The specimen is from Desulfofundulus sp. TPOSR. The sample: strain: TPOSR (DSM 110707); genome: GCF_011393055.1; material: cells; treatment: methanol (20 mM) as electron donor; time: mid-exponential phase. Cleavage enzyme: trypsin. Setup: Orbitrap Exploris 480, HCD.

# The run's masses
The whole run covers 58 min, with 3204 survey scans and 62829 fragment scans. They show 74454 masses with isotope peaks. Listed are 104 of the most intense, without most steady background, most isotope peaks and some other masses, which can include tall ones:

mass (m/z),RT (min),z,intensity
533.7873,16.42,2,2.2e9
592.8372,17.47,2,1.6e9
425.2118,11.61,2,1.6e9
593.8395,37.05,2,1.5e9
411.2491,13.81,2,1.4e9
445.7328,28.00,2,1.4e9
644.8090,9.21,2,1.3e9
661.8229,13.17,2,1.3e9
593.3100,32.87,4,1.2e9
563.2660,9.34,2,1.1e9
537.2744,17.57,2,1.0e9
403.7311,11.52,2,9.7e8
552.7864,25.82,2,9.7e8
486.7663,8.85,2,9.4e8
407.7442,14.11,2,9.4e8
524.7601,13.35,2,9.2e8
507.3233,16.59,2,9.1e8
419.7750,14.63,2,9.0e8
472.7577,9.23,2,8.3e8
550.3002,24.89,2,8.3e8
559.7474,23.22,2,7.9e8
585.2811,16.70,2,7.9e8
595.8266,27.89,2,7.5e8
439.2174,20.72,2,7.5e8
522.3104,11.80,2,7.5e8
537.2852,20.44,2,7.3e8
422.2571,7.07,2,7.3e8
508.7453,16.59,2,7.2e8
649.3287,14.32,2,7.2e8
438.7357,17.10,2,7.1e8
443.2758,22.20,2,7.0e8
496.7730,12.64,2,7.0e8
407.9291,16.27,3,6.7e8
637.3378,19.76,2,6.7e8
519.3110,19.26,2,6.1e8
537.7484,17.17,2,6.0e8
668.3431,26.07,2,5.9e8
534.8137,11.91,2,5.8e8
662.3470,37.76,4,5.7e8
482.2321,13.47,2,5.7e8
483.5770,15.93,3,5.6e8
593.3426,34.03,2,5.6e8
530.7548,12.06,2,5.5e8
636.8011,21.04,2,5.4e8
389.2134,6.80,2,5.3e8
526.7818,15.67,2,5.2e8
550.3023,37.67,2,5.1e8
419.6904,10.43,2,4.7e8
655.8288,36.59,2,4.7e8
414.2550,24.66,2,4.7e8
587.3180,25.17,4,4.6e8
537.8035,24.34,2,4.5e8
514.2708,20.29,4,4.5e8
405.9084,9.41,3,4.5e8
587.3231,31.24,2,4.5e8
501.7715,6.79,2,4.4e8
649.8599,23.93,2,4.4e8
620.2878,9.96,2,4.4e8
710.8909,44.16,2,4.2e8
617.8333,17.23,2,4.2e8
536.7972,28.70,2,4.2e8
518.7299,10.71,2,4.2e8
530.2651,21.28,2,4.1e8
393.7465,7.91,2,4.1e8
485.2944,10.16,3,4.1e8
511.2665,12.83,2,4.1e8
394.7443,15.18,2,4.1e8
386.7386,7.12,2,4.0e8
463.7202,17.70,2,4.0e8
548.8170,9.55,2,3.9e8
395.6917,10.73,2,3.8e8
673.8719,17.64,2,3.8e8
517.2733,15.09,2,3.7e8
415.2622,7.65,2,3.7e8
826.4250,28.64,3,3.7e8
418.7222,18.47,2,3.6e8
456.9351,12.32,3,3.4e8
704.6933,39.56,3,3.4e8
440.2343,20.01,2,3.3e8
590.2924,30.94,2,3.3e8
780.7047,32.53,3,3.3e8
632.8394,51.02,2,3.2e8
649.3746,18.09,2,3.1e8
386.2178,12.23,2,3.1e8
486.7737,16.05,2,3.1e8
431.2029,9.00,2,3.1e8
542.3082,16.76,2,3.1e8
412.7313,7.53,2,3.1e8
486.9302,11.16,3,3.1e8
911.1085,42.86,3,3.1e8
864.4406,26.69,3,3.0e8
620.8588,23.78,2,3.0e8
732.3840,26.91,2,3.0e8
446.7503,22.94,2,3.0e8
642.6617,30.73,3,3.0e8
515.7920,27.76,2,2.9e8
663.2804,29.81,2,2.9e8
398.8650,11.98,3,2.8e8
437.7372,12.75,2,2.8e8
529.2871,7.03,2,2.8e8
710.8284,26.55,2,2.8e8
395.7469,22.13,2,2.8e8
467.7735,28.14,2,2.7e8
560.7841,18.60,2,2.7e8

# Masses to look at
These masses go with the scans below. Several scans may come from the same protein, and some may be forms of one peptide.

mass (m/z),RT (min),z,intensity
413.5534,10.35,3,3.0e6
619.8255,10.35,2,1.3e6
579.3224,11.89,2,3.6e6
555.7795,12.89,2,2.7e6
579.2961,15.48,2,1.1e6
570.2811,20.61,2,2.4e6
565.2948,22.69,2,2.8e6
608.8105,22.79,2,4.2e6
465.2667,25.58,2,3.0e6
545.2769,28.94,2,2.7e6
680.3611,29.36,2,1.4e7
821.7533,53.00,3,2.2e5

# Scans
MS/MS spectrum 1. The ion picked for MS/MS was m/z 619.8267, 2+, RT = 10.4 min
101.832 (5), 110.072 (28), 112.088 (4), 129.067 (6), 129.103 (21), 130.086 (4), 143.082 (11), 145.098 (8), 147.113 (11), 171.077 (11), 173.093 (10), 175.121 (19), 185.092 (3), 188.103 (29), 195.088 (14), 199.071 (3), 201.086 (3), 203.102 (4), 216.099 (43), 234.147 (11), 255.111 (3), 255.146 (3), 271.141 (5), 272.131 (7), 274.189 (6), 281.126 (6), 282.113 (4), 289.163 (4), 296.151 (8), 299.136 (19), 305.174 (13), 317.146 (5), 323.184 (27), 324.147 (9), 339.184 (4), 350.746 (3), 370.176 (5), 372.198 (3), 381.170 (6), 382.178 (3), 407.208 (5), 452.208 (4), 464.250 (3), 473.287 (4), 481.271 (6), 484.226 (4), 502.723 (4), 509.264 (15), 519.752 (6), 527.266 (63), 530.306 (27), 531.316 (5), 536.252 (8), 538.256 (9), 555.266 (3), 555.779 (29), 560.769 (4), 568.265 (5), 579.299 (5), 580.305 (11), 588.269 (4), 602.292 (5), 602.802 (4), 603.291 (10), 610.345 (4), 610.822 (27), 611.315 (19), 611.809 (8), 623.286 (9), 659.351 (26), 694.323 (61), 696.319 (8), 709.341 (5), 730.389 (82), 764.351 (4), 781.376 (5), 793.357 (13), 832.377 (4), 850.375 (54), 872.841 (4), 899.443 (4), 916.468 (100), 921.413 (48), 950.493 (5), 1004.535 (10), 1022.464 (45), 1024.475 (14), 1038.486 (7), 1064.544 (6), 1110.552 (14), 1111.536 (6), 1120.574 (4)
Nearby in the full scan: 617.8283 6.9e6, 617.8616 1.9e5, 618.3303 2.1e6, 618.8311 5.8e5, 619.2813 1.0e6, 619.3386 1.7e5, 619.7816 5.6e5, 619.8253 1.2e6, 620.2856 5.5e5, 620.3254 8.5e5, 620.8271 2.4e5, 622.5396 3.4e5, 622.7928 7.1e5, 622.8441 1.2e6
Peak assignments: [(110.07, "immonium H"), (112.09, "immonium R-17"), (129.07, "GA internal"), (173.09, "AE-28 internal"), (175.12, "y1"), (195.09, "GH internal"), (201.09, "AE internal"), (289.16, "y2"), (296.15, "HW-28 internal"), (305.17, "b3-18"), (323.18, "b3"), (324.15, "HW internal"), (381.17, "GHW internal"), (452.21, "GHWA internal"), (473.29, "y4"), (481.27, "a4"), (509.26, "b4"), (527.27, "y9^2+"), (530.31, "y5"), (555.78, "y10^2+"), (580.31, "b5"), (610.82, "prec-18^2+"), (611.32, "prec-17^2+"), (659.35, "y6"), (709.34, "b6"), (730.39, "y7"), (899.44, "y8-17"), (916.47, "y8"), (950.49, "b9"), (1064.54, "b10"), (1110.55, "y10")]
Candidate: KGHWAEGAINR
Chance of being right: 99%
Source protein: SLH domain-containing protein (GFC01_06525, A0A6N7IPE9, Desulfofundulus thermobenzoicus)

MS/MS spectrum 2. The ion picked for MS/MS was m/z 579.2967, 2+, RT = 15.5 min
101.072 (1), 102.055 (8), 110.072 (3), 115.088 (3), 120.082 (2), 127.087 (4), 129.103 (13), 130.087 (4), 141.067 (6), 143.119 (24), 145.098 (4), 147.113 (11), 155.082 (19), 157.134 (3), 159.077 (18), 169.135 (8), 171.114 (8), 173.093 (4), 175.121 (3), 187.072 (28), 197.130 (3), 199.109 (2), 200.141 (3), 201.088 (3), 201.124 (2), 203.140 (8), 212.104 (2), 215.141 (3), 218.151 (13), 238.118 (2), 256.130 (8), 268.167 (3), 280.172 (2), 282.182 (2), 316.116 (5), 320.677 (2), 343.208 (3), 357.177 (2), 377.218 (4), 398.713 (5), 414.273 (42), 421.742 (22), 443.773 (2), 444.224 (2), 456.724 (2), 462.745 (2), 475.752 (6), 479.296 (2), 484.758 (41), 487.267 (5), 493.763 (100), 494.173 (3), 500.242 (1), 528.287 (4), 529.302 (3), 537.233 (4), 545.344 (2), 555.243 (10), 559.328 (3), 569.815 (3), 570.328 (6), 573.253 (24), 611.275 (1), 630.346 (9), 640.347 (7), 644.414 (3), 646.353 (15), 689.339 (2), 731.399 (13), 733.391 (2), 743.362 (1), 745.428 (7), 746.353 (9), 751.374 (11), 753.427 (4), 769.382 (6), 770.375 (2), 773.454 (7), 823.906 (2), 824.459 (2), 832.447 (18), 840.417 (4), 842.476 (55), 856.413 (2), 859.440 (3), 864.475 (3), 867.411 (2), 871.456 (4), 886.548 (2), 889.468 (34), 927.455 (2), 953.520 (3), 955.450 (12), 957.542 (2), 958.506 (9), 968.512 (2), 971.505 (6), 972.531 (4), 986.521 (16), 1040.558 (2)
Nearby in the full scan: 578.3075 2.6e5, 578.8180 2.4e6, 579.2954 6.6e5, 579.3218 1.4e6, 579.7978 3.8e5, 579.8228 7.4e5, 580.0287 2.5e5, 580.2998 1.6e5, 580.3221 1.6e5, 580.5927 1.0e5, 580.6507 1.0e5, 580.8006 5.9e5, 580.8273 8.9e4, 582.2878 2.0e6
Peak assignments: [(102.06, "immonium E"), (159.08, "a2"), (187.07, "b2"), (203.14, "y2"), (316.12, "b3"), (343.21, "VSR internal"), (421.74, "y8^2+"), (444.22, "SRAE internal"), (559.33, "y5"), (640.35, "PVSRAE internal"), (646.35, "y6"), (745.43, "y7"), (824.46, "y8-18"), (842.48, "y8"), (927.46, "a9"), (953.52, "y9-18"), (955.45, "b9")]
Candidate: GEEPVSRAELA
Chance of being right: 99%
Source protein: SLH domain-containing protein (GFC01_06525, A0A6N7IPE9, Desulfofundulus thermobenzoicus)

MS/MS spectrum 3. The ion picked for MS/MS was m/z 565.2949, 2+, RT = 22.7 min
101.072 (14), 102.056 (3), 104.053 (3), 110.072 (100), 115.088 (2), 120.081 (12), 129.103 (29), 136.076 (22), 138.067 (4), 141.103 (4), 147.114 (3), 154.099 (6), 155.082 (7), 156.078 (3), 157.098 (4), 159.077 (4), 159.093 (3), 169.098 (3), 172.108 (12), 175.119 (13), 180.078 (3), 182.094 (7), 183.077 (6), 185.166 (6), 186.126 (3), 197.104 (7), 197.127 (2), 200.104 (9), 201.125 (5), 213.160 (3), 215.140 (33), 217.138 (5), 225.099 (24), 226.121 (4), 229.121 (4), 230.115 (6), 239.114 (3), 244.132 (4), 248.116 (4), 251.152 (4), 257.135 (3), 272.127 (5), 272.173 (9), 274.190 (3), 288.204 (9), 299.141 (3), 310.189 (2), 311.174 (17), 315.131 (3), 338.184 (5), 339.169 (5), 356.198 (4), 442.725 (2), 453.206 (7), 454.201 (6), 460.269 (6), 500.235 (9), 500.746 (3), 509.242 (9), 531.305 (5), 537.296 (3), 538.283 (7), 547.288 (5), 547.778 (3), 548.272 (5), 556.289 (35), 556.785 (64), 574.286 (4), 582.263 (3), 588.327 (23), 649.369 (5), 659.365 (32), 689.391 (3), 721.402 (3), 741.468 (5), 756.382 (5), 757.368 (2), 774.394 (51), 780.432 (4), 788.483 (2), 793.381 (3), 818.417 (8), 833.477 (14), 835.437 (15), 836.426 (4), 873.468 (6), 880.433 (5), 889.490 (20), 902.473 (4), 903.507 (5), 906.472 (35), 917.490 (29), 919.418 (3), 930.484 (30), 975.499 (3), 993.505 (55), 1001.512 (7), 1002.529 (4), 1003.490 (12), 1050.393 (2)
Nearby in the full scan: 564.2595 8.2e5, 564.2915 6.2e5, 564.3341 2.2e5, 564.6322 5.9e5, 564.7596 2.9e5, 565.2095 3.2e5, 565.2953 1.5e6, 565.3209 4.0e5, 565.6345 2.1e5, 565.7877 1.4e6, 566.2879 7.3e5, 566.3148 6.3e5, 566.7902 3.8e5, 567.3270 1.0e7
Peak assignments: [(101.07, "a1"), (159.09, "immonium W"), (172.11, "a2"), (175.12, "y1"), (182.09, "b2-18"), (183.08, "b2-17"), (200.10, "b2"), (239.11, "b3-18"), (272.13, "GVD internal"), (274.19, "y2"), (315.13, "DAGA internal"), (338.18, "b4-18"), (339.17, "b4-17"), (356.20, "b4"), (453.21, "b5-18"), (454.20, "b5-17"), (460.27, "y3"), (531.31, "y4"), (556.29, "prec-18^2+"), (556.79, "prec-17^2+"), (582.26, "b7-17"), (588.33, "y5"), (659.37, "y6"), (756.38, "y7-18"), (757.37, "y7-17"), (774.39, "y7"), (873.47, "y8"), (930.48, "y9"), (1001.51, "y10")]
Candidate: QAGVDAGAWVR
Chance of being right: 99%
Source protein: SLH domain-containing protein (GFC01_06525, A0A6N7IPE9, Desulfofundulus thermobenzoicus)

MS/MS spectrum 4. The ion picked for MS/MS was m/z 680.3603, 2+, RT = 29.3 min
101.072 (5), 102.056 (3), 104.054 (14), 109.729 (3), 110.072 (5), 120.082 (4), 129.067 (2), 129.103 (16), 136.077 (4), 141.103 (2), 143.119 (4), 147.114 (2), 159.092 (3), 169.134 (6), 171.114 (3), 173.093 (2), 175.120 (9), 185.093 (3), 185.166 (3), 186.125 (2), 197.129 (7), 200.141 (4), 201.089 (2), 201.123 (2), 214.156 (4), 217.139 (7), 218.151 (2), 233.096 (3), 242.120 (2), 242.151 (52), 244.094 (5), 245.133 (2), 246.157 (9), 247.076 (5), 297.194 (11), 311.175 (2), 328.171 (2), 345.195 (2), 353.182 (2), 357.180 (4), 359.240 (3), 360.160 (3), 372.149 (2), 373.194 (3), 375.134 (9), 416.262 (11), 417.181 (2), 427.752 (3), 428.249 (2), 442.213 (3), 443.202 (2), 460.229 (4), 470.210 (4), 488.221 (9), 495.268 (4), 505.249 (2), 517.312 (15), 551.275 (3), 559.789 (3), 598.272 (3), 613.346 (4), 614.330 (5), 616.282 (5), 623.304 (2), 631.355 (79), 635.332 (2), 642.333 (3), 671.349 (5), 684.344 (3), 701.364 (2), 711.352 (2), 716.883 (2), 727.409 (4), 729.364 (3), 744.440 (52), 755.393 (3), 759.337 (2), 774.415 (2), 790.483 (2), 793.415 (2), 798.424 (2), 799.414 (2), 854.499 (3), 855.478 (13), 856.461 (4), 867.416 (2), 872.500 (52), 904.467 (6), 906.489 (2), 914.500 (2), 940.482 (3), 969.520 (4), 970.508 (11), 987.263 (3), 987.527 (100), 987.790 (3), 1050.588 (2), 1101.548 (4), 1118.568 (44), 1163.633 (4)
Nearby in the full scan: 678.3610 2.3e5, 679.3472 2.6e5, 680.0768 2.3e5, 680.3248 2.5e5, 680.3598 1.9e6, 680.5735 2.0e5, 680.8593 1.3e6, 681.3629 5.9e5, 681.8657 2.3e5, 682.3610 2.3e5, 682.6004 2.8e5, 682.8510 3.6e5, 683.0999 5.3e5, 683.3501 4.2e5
Peak assignments: [(101.07, "a2"), (104.05, "immonium M"), (129.07, "b2"), (143.12, "GL-28 internal"), (171.11, "GL internal"), (175.12, "y1"), (214.16, "a3"), (217.14, "LM-28 internal"), (242.15, "b3"), (244.09, "DQ internal"), (245.13, "LM internal"), (246.16, "y2"), (247.08, "MD internal"), (345.20, "a4"), (357.18, "DQI internal"), (359.24, "y3"), (360.16, "LMD internal"), (373.19, "b4"), (375.13, "MDQ internal"), (416.26, "y4"), (417.18, "GLMD internal"), (427.75, "y8-18^2+"), (460.23, "a5"), (470.21, "b5-18"), (488.22, "b5"), (517.31, "y5"), (551.28, "y10-17^2+"), (559.79, "y10^2+"), (598.27, "b6-18"), (613.35, "y6-18"), (614.33, "y6-17"), (616.28, "b6"), (631.36, "y6"), (671.35, "prec-18^2+"), (701.36, "a7"), (711.35, "b7-18"), (727.41, "y7-17"), (729.36, "b7"), (744.44, "y7"), (855.48, "y8-17"), (872.50, "y8"), (969.52, "y9-18"), (970.51, "y9-17"), (987.53, "y9"), (1101.55, "y10-17"), (1118.57, "y10")]
Candidate: AGLMDQINTGLAR
Chance of being right: 99%
Source protein: SLH domain-containing protein (GFC01_06525, A0A6N7IPE9, Desulfofundulus thermobenzoicus)

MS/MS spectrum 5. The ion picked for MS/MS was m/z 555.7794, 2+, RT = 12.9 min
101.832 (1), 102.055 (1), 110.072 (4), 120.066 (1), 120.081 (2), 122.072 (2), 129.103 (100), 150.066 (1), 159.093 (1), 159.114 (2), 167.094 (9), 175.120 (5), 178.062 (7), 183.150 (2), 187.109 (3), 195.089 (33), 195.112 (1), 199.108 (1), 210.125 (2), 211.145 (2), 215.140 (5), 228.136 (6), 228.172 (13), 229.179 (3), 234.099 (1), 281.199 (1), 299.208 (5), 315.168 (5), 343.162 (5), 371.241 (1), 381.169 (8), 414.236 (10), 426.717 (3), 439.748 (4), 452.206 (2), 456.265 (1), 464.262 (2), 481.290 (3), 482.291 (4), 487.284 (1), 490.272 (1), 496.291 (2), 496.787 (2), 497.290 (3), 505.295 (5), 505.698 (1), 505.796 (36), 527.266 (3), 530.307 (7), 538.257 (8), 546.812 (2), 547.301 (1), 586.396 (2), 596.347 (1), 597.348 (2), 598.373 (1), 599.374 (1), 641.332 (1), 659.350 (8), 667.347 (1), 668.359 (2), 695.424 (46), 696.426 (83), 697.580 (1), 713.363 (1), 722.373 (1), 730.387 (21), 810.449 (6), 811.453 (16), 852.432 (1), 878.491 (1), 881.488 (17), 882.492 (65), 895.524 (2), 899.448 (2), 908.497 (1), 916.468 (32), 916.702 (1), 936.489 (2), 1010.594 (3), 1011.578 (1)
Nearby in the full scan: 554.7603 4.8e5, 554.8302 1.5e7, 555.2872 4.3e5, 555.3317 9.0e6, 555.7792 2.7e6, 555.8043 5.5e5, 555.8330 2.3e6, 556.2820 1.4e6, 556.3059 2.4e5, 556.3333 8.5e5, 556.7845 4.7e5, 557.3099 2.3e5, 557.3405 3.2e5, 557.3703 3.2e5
Compared with scan 1, this peptide measures about 128.09 Da lighter. Shared peaks include that scan's y1, y5, y6, y7, y8 and y9^2+. Moved by the same mass: that scan's b3 to 195.09 (b2 here), b4 to 381.17 (b3 here), b5 to 452.21 (b4 here).
Peak assignments: [(102.06, "immonium E"), (110.07, "immonium H"), (159.09, "immonium W"), (167.09, "a2"), (175.12, "y1"), (195.09, "b2"), (381.17, "b3"), (452.21, "b4"), (527.27, "y9^2+"), (530.31, "y5"), (659.35, "y6"), (713.36, "y7-17"), (730.39, "y7"), (899.45, "y8-17"), (916.47, "y8")]
Candidate: GHWAEGAINR
Chance of being right: 99%
Source protein: SLH domain-containing protein (GFC01_06525, A0A6N7IPE9, Desulfofundulus thermobenzoicus)

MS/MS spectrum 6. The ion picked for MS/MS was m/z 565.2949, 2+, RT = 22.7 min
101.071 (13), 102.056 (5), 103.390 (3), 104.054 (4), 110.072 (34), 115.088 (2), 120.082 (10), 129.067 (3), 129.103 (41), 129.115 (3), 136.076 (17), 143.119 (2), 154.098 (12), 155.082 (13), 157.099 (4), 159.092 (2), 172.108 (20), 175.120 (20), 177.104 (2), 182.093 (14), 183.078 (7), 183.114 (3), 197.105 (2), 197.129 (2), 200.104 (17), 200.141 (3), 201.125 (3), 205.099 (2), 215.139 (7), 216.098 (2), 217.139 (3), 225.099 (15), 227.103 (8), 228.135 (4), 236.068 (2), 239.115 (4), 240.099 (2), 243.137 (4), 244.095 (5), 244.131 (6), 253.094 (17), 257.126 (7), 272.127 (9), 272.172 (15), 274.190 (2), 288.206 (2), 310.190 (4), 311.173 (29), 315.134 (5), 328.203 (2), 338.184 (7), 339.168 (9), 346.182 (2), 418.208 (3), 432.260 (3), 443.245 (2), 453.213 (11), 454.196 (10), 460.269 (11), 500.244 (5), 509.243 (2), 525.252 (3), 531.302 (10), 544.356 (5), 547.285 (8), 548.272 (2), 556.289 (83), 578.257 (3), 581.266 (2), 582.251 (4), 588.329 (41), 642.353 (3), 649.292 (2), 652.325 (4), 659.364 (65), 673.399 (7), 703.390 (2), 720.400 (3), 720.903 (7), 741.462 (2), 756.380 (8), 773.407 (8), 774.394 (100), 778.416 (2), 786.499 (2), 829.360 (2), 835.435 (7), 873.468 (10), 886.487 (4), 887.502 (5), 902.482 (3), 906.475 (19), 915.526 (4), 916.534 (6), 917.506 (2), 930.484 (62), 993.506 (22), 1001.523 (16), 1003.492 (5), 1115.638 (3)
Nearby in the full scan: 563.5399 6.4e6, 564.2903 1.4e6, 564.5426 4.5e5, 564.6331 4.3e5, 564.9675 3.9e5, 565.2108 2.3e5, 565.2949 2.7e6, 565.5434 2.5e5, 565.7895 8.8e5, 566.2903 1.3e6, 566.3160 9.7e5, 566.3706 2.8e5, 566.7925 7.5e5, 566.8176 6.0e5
The same precursor as scan 3 and at about the same time. Shared peaks include scan 3's y3, y4, y5, y6, y7, y8, y9 and y10.
Peak assignments: [(101.07, "a1"), (129.07, "AG internal"), (129.10, "GV-28 internal"), (129.12, "immonium R"), (157.10, "GV internal"), (159.09, "immonium W"), (172.11, "a2"), (175.12, "y1"), (182.09, "b2-18"), (183.08, "b2-17"), (200.10, "b2"), (228.14, "AGV internal"), (239.12, "b3-18"), (240.10, "b3-17"), (244.10, "DAG internal"), (257.13, "b3"), (272.13, "GVD internal"), (274.19, "y2"), (315.13, "DAGA internal"), (338.18, "b4-18"), (339.17, "b4-17"), (443.25, "y3-17"), (453.21, "b5-18"), (454.20, "b5-17"), (460.27, "y3"), (531.30, "y4"), (556.29, "prec-18^2+"), (581.27, "b7-18"), (582.25, "b7-17"), (588.33, "y5"), (659.36, "y6"), (756.38, "y7-18"), (774.39, "y7"), (873.47, "y8"), (930.48, "y9"), (1001.52, "y10")]
Candidate: QAGVDAGAWVR
Chance of being right: 99%
Source protein: SLH domain-containing protein (GFC01_06525, A0A6N7IPE9, Desulfofundulus thermobenzoicus)

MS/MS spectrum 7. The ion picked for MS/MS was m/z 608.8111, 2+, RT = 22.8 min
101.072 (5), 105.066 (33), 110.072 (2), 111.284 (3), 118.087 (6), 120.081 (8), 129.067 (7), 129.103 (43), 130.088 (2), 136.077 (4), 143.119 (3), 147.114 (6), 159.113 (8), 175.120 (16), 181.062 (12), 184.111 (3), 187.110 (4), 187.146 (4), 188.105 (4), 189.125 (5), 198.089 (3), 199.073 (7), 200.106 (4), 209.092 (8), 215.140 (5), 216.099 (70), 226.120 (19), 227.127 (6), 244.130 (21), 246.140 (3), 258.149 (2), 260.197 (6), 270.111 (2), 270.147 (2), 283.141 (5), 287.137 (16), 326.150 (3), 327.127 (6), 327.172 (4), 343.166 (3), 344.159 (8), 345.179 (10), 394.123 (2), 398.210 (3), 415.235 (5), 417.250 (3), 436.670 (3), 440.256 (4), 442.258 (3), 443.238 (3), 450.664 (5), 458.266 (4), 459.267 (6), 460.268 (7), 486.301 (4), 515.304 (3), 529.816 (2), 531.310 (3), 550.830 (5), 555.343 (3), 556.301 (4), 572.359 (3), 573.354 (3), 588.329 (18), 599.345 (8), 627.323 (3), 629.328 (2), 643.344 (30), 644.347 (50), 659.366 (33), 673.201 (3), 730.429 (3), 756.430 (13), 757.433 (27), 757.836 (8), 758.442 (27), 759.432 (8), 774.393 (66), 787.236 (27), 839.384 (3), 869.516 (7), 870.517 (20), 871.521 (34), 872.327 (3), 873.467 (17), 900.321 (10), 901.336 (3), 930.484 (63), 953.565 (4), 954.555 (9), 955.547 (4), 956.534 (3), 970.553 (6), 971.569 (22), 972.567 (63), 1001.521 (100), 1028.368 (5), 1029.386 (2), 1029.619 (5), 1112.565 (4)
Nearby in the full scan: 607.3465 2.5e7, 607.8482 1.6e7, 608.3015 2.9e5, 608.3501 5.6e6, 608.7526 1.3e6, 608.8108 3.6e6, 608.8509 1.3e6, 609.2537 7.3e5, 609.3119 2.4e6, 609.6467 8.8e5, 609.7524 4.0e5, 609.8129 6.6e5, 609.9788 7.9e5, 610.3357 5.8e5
Relative to scan 3, this peptide measures about 87.03 Da heavier. Shared peaks include scan 3's y3, y4, y5, y6, y7, y8, y9 and y10. Moved by the same mass: that scan's b2 to 287.14 (b3 here).
Peak assignments: [(101.07, "immonium Q"), (175.12, "y1"), (188.11, "a2"), (198.09, "b2-18"), (199.07, "b2-17"), (200.11, "AGA internal"), (216.10, "b2"), (270.11, "b3-17"), (287.14, "b3"), (326.15, "b4-18"), (344.16, "b4"), (442.26, "y3-18"), (443.24, "y3-17"), (460.27, "y3"), (531.31, "y4"), (588.33, "y5"), (659.37, "y6"), (774.39, "y7"), (873.47, "y8"), (930.48, "y9"), (1001.52, "y10")]
Candidate: SQAGVDAGAWVR
Chance of being right: 99%
Source protein: SLH domain-containing protein (GFC01_06525, A0A6N7IPE9, Desulfofundulus thermobenzoicus)

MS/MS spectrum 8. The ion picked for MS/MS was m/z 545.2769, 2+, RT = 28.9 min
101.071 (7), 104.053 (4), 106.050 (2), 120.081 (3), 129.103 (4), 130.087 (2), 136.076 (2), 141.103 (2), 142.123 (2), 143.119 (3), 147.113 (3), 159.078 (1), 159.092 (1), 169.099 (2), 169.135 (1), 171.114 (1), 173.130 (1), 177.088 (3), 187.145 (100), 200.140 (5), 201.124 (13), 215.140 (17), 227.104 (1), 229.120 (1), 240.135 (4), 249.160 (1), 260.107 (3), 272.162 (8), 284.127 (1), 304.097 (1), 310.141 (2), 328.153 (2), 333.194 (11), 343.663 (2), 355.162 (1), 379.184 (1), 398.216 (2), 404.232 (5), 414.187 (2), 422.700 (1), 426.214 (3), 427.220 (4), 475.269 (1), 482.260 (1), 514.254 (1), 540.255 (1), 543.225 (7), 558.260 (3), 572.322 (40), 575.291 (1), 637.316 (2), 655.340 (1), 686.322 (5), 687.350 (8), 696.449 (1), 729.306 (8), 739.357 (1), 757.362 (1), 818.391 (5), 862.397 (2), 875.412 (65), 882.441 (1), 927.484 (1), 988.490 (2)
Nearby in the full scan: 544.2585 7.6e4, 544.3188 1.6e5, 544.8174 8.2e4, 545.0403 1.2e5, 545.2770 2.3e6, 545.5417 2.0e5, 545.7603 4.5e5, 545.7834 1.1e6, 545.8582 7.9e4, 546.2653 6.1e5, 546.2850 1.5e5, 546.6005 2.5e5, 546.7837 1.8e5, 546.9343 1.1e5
Peak assignments: [(104.05, "immonium M"), (129.10, "y1-18"), (130.09, "y1-17"), (141.10, "PA-28 internal"), (143.12, "LG-28 internal"), (147.11, "y1"), (159.09, "immonium W"), (169.10, "PA internal"), (171.11, "LG internal"), (187.15, "a2"), (215.14, "b2"), (240.14, "PAA internal"), (272.16, "b3"), (284.13, "DPA internal"), (304.10, "GMD internal"), (333.19, "y2"), (355.16, "DPAA internal"), (404.23, "y3"), (426.21, "PAAW internal"), (475.27, "y4"), (572.32, "y5"), (686.32, "b7"), (687.35, "y6"), (757.36, "b8"), (818.39, "y7"), (875.41, "y8"), (988.49, "y9")]
Candidate: TLGMDPAAWK
Chance of being right: 99%
Source protein: SLH domain-containing protein (GFC01_06525, A0A6N7IPE9, Desulfofundulus thermobenzoicus)

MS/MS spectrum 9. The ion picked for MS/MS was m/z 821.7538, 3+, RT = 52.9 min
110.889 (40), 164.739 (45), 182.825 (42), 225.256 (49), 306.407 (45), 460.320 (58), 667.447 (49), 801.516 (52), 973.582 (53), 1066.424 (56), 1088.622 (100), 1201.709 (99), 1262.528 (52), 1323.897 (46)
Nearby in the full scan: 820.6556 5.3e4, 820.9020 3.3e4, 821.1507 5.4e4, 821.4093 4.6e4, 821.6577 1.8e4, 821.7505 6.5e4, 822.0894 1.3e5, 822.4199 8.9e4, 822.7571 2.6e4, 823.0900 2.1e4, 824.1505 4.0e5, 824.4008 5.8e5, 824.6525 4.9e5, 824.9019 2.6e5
Peak assignments: [(460.32, "y4"), (801.52, "y7"), (973.58, "y9"), (1066.42, "b11"), (1088.62, "y10"), (1201.71, "y11"), (1262.53, "b13")]
Candidate: ADGSFVAGMDDPVIDTAEVIVTLK
Chance of being right: 90%
Source protein: SLH domain-containing protein (GFC01_06525, A0A6N7IPE9, Desulfofundulus thermobenzoicus)

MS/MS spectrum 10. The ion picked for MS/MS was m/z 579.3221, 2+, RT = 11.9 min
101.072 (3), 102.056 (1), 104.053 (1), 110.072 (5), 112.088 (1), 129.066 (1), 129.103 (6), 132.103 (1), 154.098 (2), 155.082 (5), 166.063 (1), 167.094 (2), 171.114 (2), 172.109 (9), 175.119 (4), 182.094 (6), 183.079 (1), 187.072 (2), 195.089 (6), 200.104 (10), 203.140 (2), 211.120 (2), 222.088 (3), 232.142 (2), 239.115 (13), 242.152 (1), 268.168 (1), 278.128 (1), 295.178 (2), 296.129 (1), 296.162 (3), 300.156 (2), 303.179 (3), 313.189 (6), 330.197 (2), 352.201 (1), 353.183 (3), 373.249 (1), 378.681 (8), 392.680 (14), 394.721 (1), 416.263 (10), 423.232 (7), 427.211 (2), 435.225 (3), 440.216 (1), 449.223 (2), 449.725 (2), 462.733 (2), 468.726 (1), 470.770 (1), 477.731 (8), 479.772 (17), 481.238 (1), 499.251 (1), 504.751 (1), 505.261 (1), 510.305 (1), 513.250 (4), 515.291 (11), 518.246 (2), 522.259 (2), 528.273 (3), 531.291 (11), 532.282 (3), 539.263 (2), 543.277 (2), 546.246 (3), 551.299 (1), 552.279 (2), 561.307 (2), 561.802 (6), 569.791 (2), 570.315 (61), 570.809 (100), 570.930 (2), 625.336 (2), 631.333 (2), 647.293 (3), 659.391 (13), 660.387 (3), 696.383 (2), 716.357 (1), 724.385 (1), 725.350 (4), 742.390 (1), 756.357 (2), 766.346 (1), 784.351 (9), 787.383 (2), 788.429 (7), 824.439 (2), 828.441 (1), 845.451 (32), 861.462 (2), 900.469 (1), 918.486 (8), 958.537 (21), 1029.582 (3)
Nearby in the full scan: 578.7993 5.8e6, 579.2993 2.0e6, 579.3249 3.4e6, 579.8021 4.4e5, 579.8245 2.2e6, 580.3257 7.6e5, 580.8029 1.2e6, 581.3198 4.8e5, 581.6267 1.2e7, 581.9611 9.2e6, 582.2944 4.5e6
Peak assignments: [(101.07, "a1"), (102.06, "immonium E"), (112.09, "immonium R-17"), (129.07, "AG internal"), (171.11, "LG internal"), (172.11, "a2"), (175.12, "y1"), (182.09, "b2-18"), (183.08, "b2-17"), (187.07, "GE internal"), (200.10, "b2"), (232.14, "y2"), (242.15, "ALG internal"), (295.18, "b3-18"), (296.16, "b3-17"), (300.16, "LGE internal"), (303.18, "y3"), (313.19, "b3"), (330.20, "y6^2+"), (352.20, "b4-18"), (353.18, "b4-17"), (394.72, "y7^2+"), (416.26, "y4"), (423.23, "y8^2+"), (470.77, "y9-18^2+"), (479.77, "y9^2+"), (481.24, "b5-18"), (499.25, "b5"), (515.29, "y10^2+"), (531.29, "y5"), (570.32, "prec-18^2+"), (570.81, "prec-17^2+"), (659.39, "y6"), (725.35, "b7-17"), (788.43, "y7"), (845.45, "y8"), (958.54, "y9"), (1029.58, "y10")]
Candidate: QALGEKDLAGR
Chance of being right: 99%
Source protein: SLH domain-containing protein (GFC01_06525, A0A6N7IPE9, Desulfofundulus thermobenzoicus)

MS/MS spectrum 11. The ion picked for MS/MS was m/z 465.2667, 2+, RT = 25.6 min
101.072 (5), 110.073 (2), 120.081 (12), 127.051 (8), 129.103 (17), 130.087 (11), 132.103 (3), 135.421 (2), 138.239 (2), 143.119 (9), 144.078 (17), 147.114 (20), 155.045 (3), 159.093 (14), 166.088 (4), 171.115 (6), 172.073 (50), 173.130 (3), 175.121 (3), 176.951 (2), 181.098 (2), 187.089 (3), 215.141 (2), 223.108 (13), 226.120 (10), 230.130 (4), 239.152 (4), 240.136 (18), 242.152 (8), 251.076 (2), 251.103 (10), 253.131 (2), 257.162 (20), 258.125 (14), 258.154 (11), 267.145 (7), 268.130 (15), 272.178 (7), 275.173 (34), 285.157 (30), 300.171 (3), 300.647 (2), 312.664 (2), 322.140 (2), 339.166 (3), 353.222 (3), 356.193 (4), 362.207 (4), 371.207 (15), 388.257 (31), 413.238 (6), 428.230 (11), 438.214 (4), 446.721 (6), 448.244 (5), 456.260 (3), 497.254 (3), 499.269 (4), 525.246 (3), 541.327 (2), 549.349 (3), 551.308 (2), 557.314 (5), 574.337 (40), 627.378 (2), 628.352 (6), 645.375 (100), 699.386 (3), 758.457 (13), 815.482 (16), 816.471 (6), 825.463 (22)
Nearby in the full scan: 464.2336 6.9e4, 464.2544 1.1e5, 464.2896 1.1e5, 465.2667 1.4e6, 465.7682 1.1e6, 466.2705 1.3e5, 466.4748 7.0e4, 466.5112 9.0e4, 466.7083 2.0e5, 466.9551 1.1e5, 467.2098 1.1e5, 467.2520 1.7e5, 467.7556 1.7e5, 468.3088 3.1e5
Peak assignments: [(101.07, "immonium Q"), (129.10, "y1-18"), (130.09, "y1-17"), (143.12, "GL-28 internal"), (144.08, "a2"), (147.11, "y1"), (155.05, "b2-17"), (159.09, "immonium W"), (171.12, "GL internal"), (172.07, "b2"), (230.13, "AW-28 internal"), (242.15, "IQ internal"), (257.16, "a3"), (258.13, "AW internal"), (267.15, "b3-18"), (268.13, "b3-17"), (272.18, "WI-28 internal"), (275.17, "y2"), (285.16, "b3"), (300.17, "WI internal"), (339.17, "b4-17"), (356.19, "b4"), (371.21, "LAW internal"), (388.26, "y3"), (428.23, "WIQ internal"), (456.26, "prec-18^2+"), (499.27, "AWIQ internal"), (525.25, "b5-17"), (557.31, "y4-17"), (574.34, "y4"), (628.35, "y5-17"), (645.38, "y5"), (758.46, "y6"), (815.48, "y7")]
Candidate: NGLAWIQK
Chance of being right: 99%
Source protein: SLH domain-containing protein (GFC01_06525, A0A6N7IPE9, Desulfofundulus thermobenzoicus)

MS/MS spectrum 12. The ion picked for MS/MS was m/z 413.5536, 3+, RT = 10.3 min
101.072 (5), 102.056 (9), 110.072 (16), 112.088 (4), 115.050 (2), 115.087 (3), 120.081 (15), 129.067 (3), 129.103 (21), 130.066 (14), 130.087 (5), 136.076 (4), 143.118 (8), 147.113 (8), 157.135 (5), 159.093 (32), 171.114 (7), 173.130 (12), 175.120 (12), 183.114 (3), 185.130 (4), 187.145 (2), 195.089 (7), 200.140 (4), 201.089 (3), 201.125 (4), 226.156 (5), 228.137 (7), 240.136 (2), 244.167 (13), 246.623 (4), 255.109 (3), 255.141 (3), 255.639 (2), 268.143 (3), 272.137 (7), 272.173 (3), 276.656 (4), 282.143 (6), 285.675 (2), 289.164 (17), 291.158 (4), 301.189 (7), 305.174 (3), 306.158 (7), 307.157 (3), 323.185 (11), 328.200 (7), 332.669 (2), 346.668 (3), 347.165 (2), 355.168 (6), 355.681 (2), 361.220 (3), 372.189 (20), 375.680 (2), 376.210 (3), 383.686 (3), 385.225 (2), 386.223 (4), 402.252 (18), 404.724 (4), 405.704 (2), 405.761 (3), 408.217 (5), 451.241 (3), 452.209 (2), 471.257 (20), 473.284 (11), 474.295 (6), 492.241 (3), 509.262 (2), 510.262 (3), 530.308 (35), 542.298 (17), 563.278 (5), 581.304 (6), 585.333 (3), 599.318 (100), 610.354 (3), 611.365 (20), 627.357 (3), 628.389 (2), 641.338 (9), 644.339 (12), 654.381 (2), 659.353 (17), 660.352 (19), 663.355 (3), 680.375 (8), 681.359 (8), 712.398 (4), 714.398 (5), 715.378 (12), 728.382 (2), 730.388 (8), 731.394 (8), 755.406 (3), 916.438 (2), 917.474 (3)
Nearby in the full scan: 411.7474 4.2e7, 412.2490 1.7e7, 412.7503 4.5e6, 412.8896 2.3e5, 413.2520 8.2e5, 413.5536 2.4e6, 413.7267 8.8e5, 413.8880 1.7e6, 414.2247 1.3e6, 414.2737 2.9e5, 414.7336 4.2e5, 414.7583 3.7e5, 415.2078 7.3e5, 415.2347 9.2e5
The same neutral mass as scan 1, at another charge and at about the same time. Shared peaks include scan 1's b3, b4, y1, y2, y4, y5, y6 and y7.
Peak assignments: [(102.06, "immonium E"), (110.07, "immonium H"), (112.09, "immonium R-17"), (159.09, "immonium W"), (175.12, "y1"), (246.62, "b4-17^2+"), (255.14, "b4^2+"), (272.14, "y2-17"), (282.14, "b5-17^2+"), (289.16, "y2"), (305.17, "b3-18"), (306.16, "b3-17"), (323.19, "b3"), (346.67, "b6-17^2+"), (355.17, "b6^2+"), (383.69, "b7^2+"), (385.23, "y3-17"), (402.25, "y3"), (452.21, "GHWA internal"), (473.28, "y4"), (492.24, "b4-17"), (509.26, "b4"), (530.31, "y5"), (563.28, "b5-17"), (641.34, "y6-18"), (659.35, "y6"), (730.39, "y7")]
Candidate: KGHWAEGAINR
Chance of being right: 99%
Source protein: SLH domain-containing protein (GFC01_06525, A0A6N7IPE9, Desulfofundulus thermobenzoicus)

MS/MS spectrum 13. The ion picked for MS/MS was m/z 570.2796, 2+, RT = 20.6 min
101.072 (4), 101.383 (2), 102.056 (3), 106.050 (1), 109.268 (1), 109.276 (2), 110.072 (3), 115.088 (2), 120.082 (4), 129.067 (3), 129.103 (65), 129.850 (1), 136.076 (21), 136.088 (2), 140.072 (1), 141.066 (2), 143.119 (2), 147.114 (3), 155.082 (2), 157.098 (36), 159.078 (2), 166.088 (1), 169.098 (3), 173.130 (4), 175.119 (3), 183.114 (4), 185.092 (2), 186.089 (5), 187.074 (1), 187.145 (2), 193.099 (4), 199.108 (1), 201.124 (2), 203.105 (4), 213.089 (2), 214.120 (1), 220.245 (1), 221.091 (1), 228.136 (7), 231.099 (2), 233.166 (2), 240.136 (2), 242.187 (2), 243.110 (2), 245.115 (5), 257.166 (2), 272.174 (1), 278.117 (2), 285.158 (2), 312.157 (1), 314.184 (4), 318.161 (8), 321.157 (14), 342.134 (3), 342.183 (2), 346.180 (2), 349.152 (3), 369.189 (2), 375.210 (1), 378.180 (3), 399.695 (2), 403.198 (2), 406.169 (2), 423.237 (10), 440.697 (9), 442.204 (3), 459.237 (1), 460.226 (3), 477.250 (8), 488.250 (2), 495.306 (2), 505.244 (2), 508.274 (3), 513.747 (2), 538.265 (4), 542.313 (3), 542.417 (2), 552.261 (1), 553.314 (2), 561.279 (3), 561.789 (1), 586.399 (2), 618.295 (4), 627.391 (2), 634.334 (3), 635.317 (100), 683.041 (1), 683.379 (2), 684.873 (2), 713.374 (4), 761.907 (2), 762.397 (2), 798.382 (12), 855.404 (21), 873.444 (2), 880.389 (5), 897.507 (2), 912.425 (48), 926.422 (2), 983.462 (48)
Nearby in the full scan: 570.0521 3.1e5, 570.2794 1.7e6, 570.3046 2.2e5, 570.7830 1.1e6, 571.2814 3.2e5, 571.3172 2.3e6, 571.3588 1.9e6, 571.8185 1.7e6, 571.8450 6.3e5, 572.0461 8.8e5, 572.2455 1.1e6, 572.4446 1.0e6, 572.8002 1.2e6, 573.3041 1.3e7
Peak assignments: [(101.07, "AG-28 internal"), (120.08, "immonium F"), (129.07, "AG internal"), (129.10, "a2"), (136.08, "immonium Y"), (157.10, "b2"), (166.09, "y1"), (185.09, "PD-28 internal"), (186.09, "AGG internal"), (193.10, "GY-28 internal"), (213.09, "PD internal"), (221.09, "GY internal"), (228.14, "b3"), (278.12, "GGY internal"), (285.16, "b4"), (314.18, "a5"), (318.16, "y5^2+"), (342.18, "b5"), (349.15, "AGGY internal"), (369.19, "PDR internal"), (399.70, "y6^2+"), (423.24, "y3"), (477.25, "a6"), (505.24, "b6"), (538.27, "y4"), (561.28, "prec-18^2+"), (618.30, "y5-17"), (635.32, "y5"), (798.38, "y6"), (855.40, "y7"), (912.43, "y8"), (983.46, "y9")]
Candidate: GVAGGYPDRTF
Chance of being right: 99%
Source protein: SLH domain-containing protein (GFC01_06525, A0A6N7IPE9, Desulfofundulus thermobenzoicus)

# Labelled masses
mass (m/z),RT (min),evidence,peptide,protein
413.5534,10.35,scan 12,KGHWAEGAINR,SLH domain-containing protein (A0A6N7IPE9)
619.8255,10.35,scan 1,KGHWAEGAINR,SLH domain-containing protein (A0A6N7IPE9)
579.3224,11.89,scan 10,QALGEKDLAGR,SLH domain-containing protein (A0A6N7IPE9)
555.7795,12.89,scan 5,GHWAEGAINR,SLH domain-containing protein (A0A6N7IPE9)
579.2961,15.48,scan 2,GEEPVSRAELA,SLH domain-containing protein (A0A6N7IPE9)
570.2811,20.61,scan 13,GVAGGYPDRTF,SLH domain-containing protein (A0A6N7IPE9)
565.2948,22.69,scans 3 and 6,QAGVDAGAWVR,SLH domain-containing protein (A0A6N7IPE9)
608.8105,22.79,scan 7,SQAGVDAGAWVR,SLH domain-containing protein (A0A6N7IPE9)
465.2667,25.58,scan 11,NGLAWIQK,SLH domain-containing protein (A0A6N7IPE9)
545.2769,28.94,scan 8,TLGMDPAAWK,SLH domain-containing protein (A0A6N7IPE9)
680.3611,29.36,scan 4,AGLMDQINTGLAR,SLH domain-containing protein (A0A6N7IPE9)
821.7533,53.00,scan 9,ADGSFVAGMDDPVIDTAEVIVTLK,SLH domain-containing protein (A0A6N7IPE9)

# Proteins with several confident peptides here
- Scans 1, 2, 3, 4, 5, 6, 7, 8, 9, 10, 11, 12 and 13: 11 peptides of SLH domain-containing protein (GFC01_06525, A0A6N7IPE9, Desulfofundulus thermobenzoicus). These scans cover residues 73-84, 120-130, 165-177, 236-243, 247-280, 356-366, 454-464 and 506-516 of its 538 residues.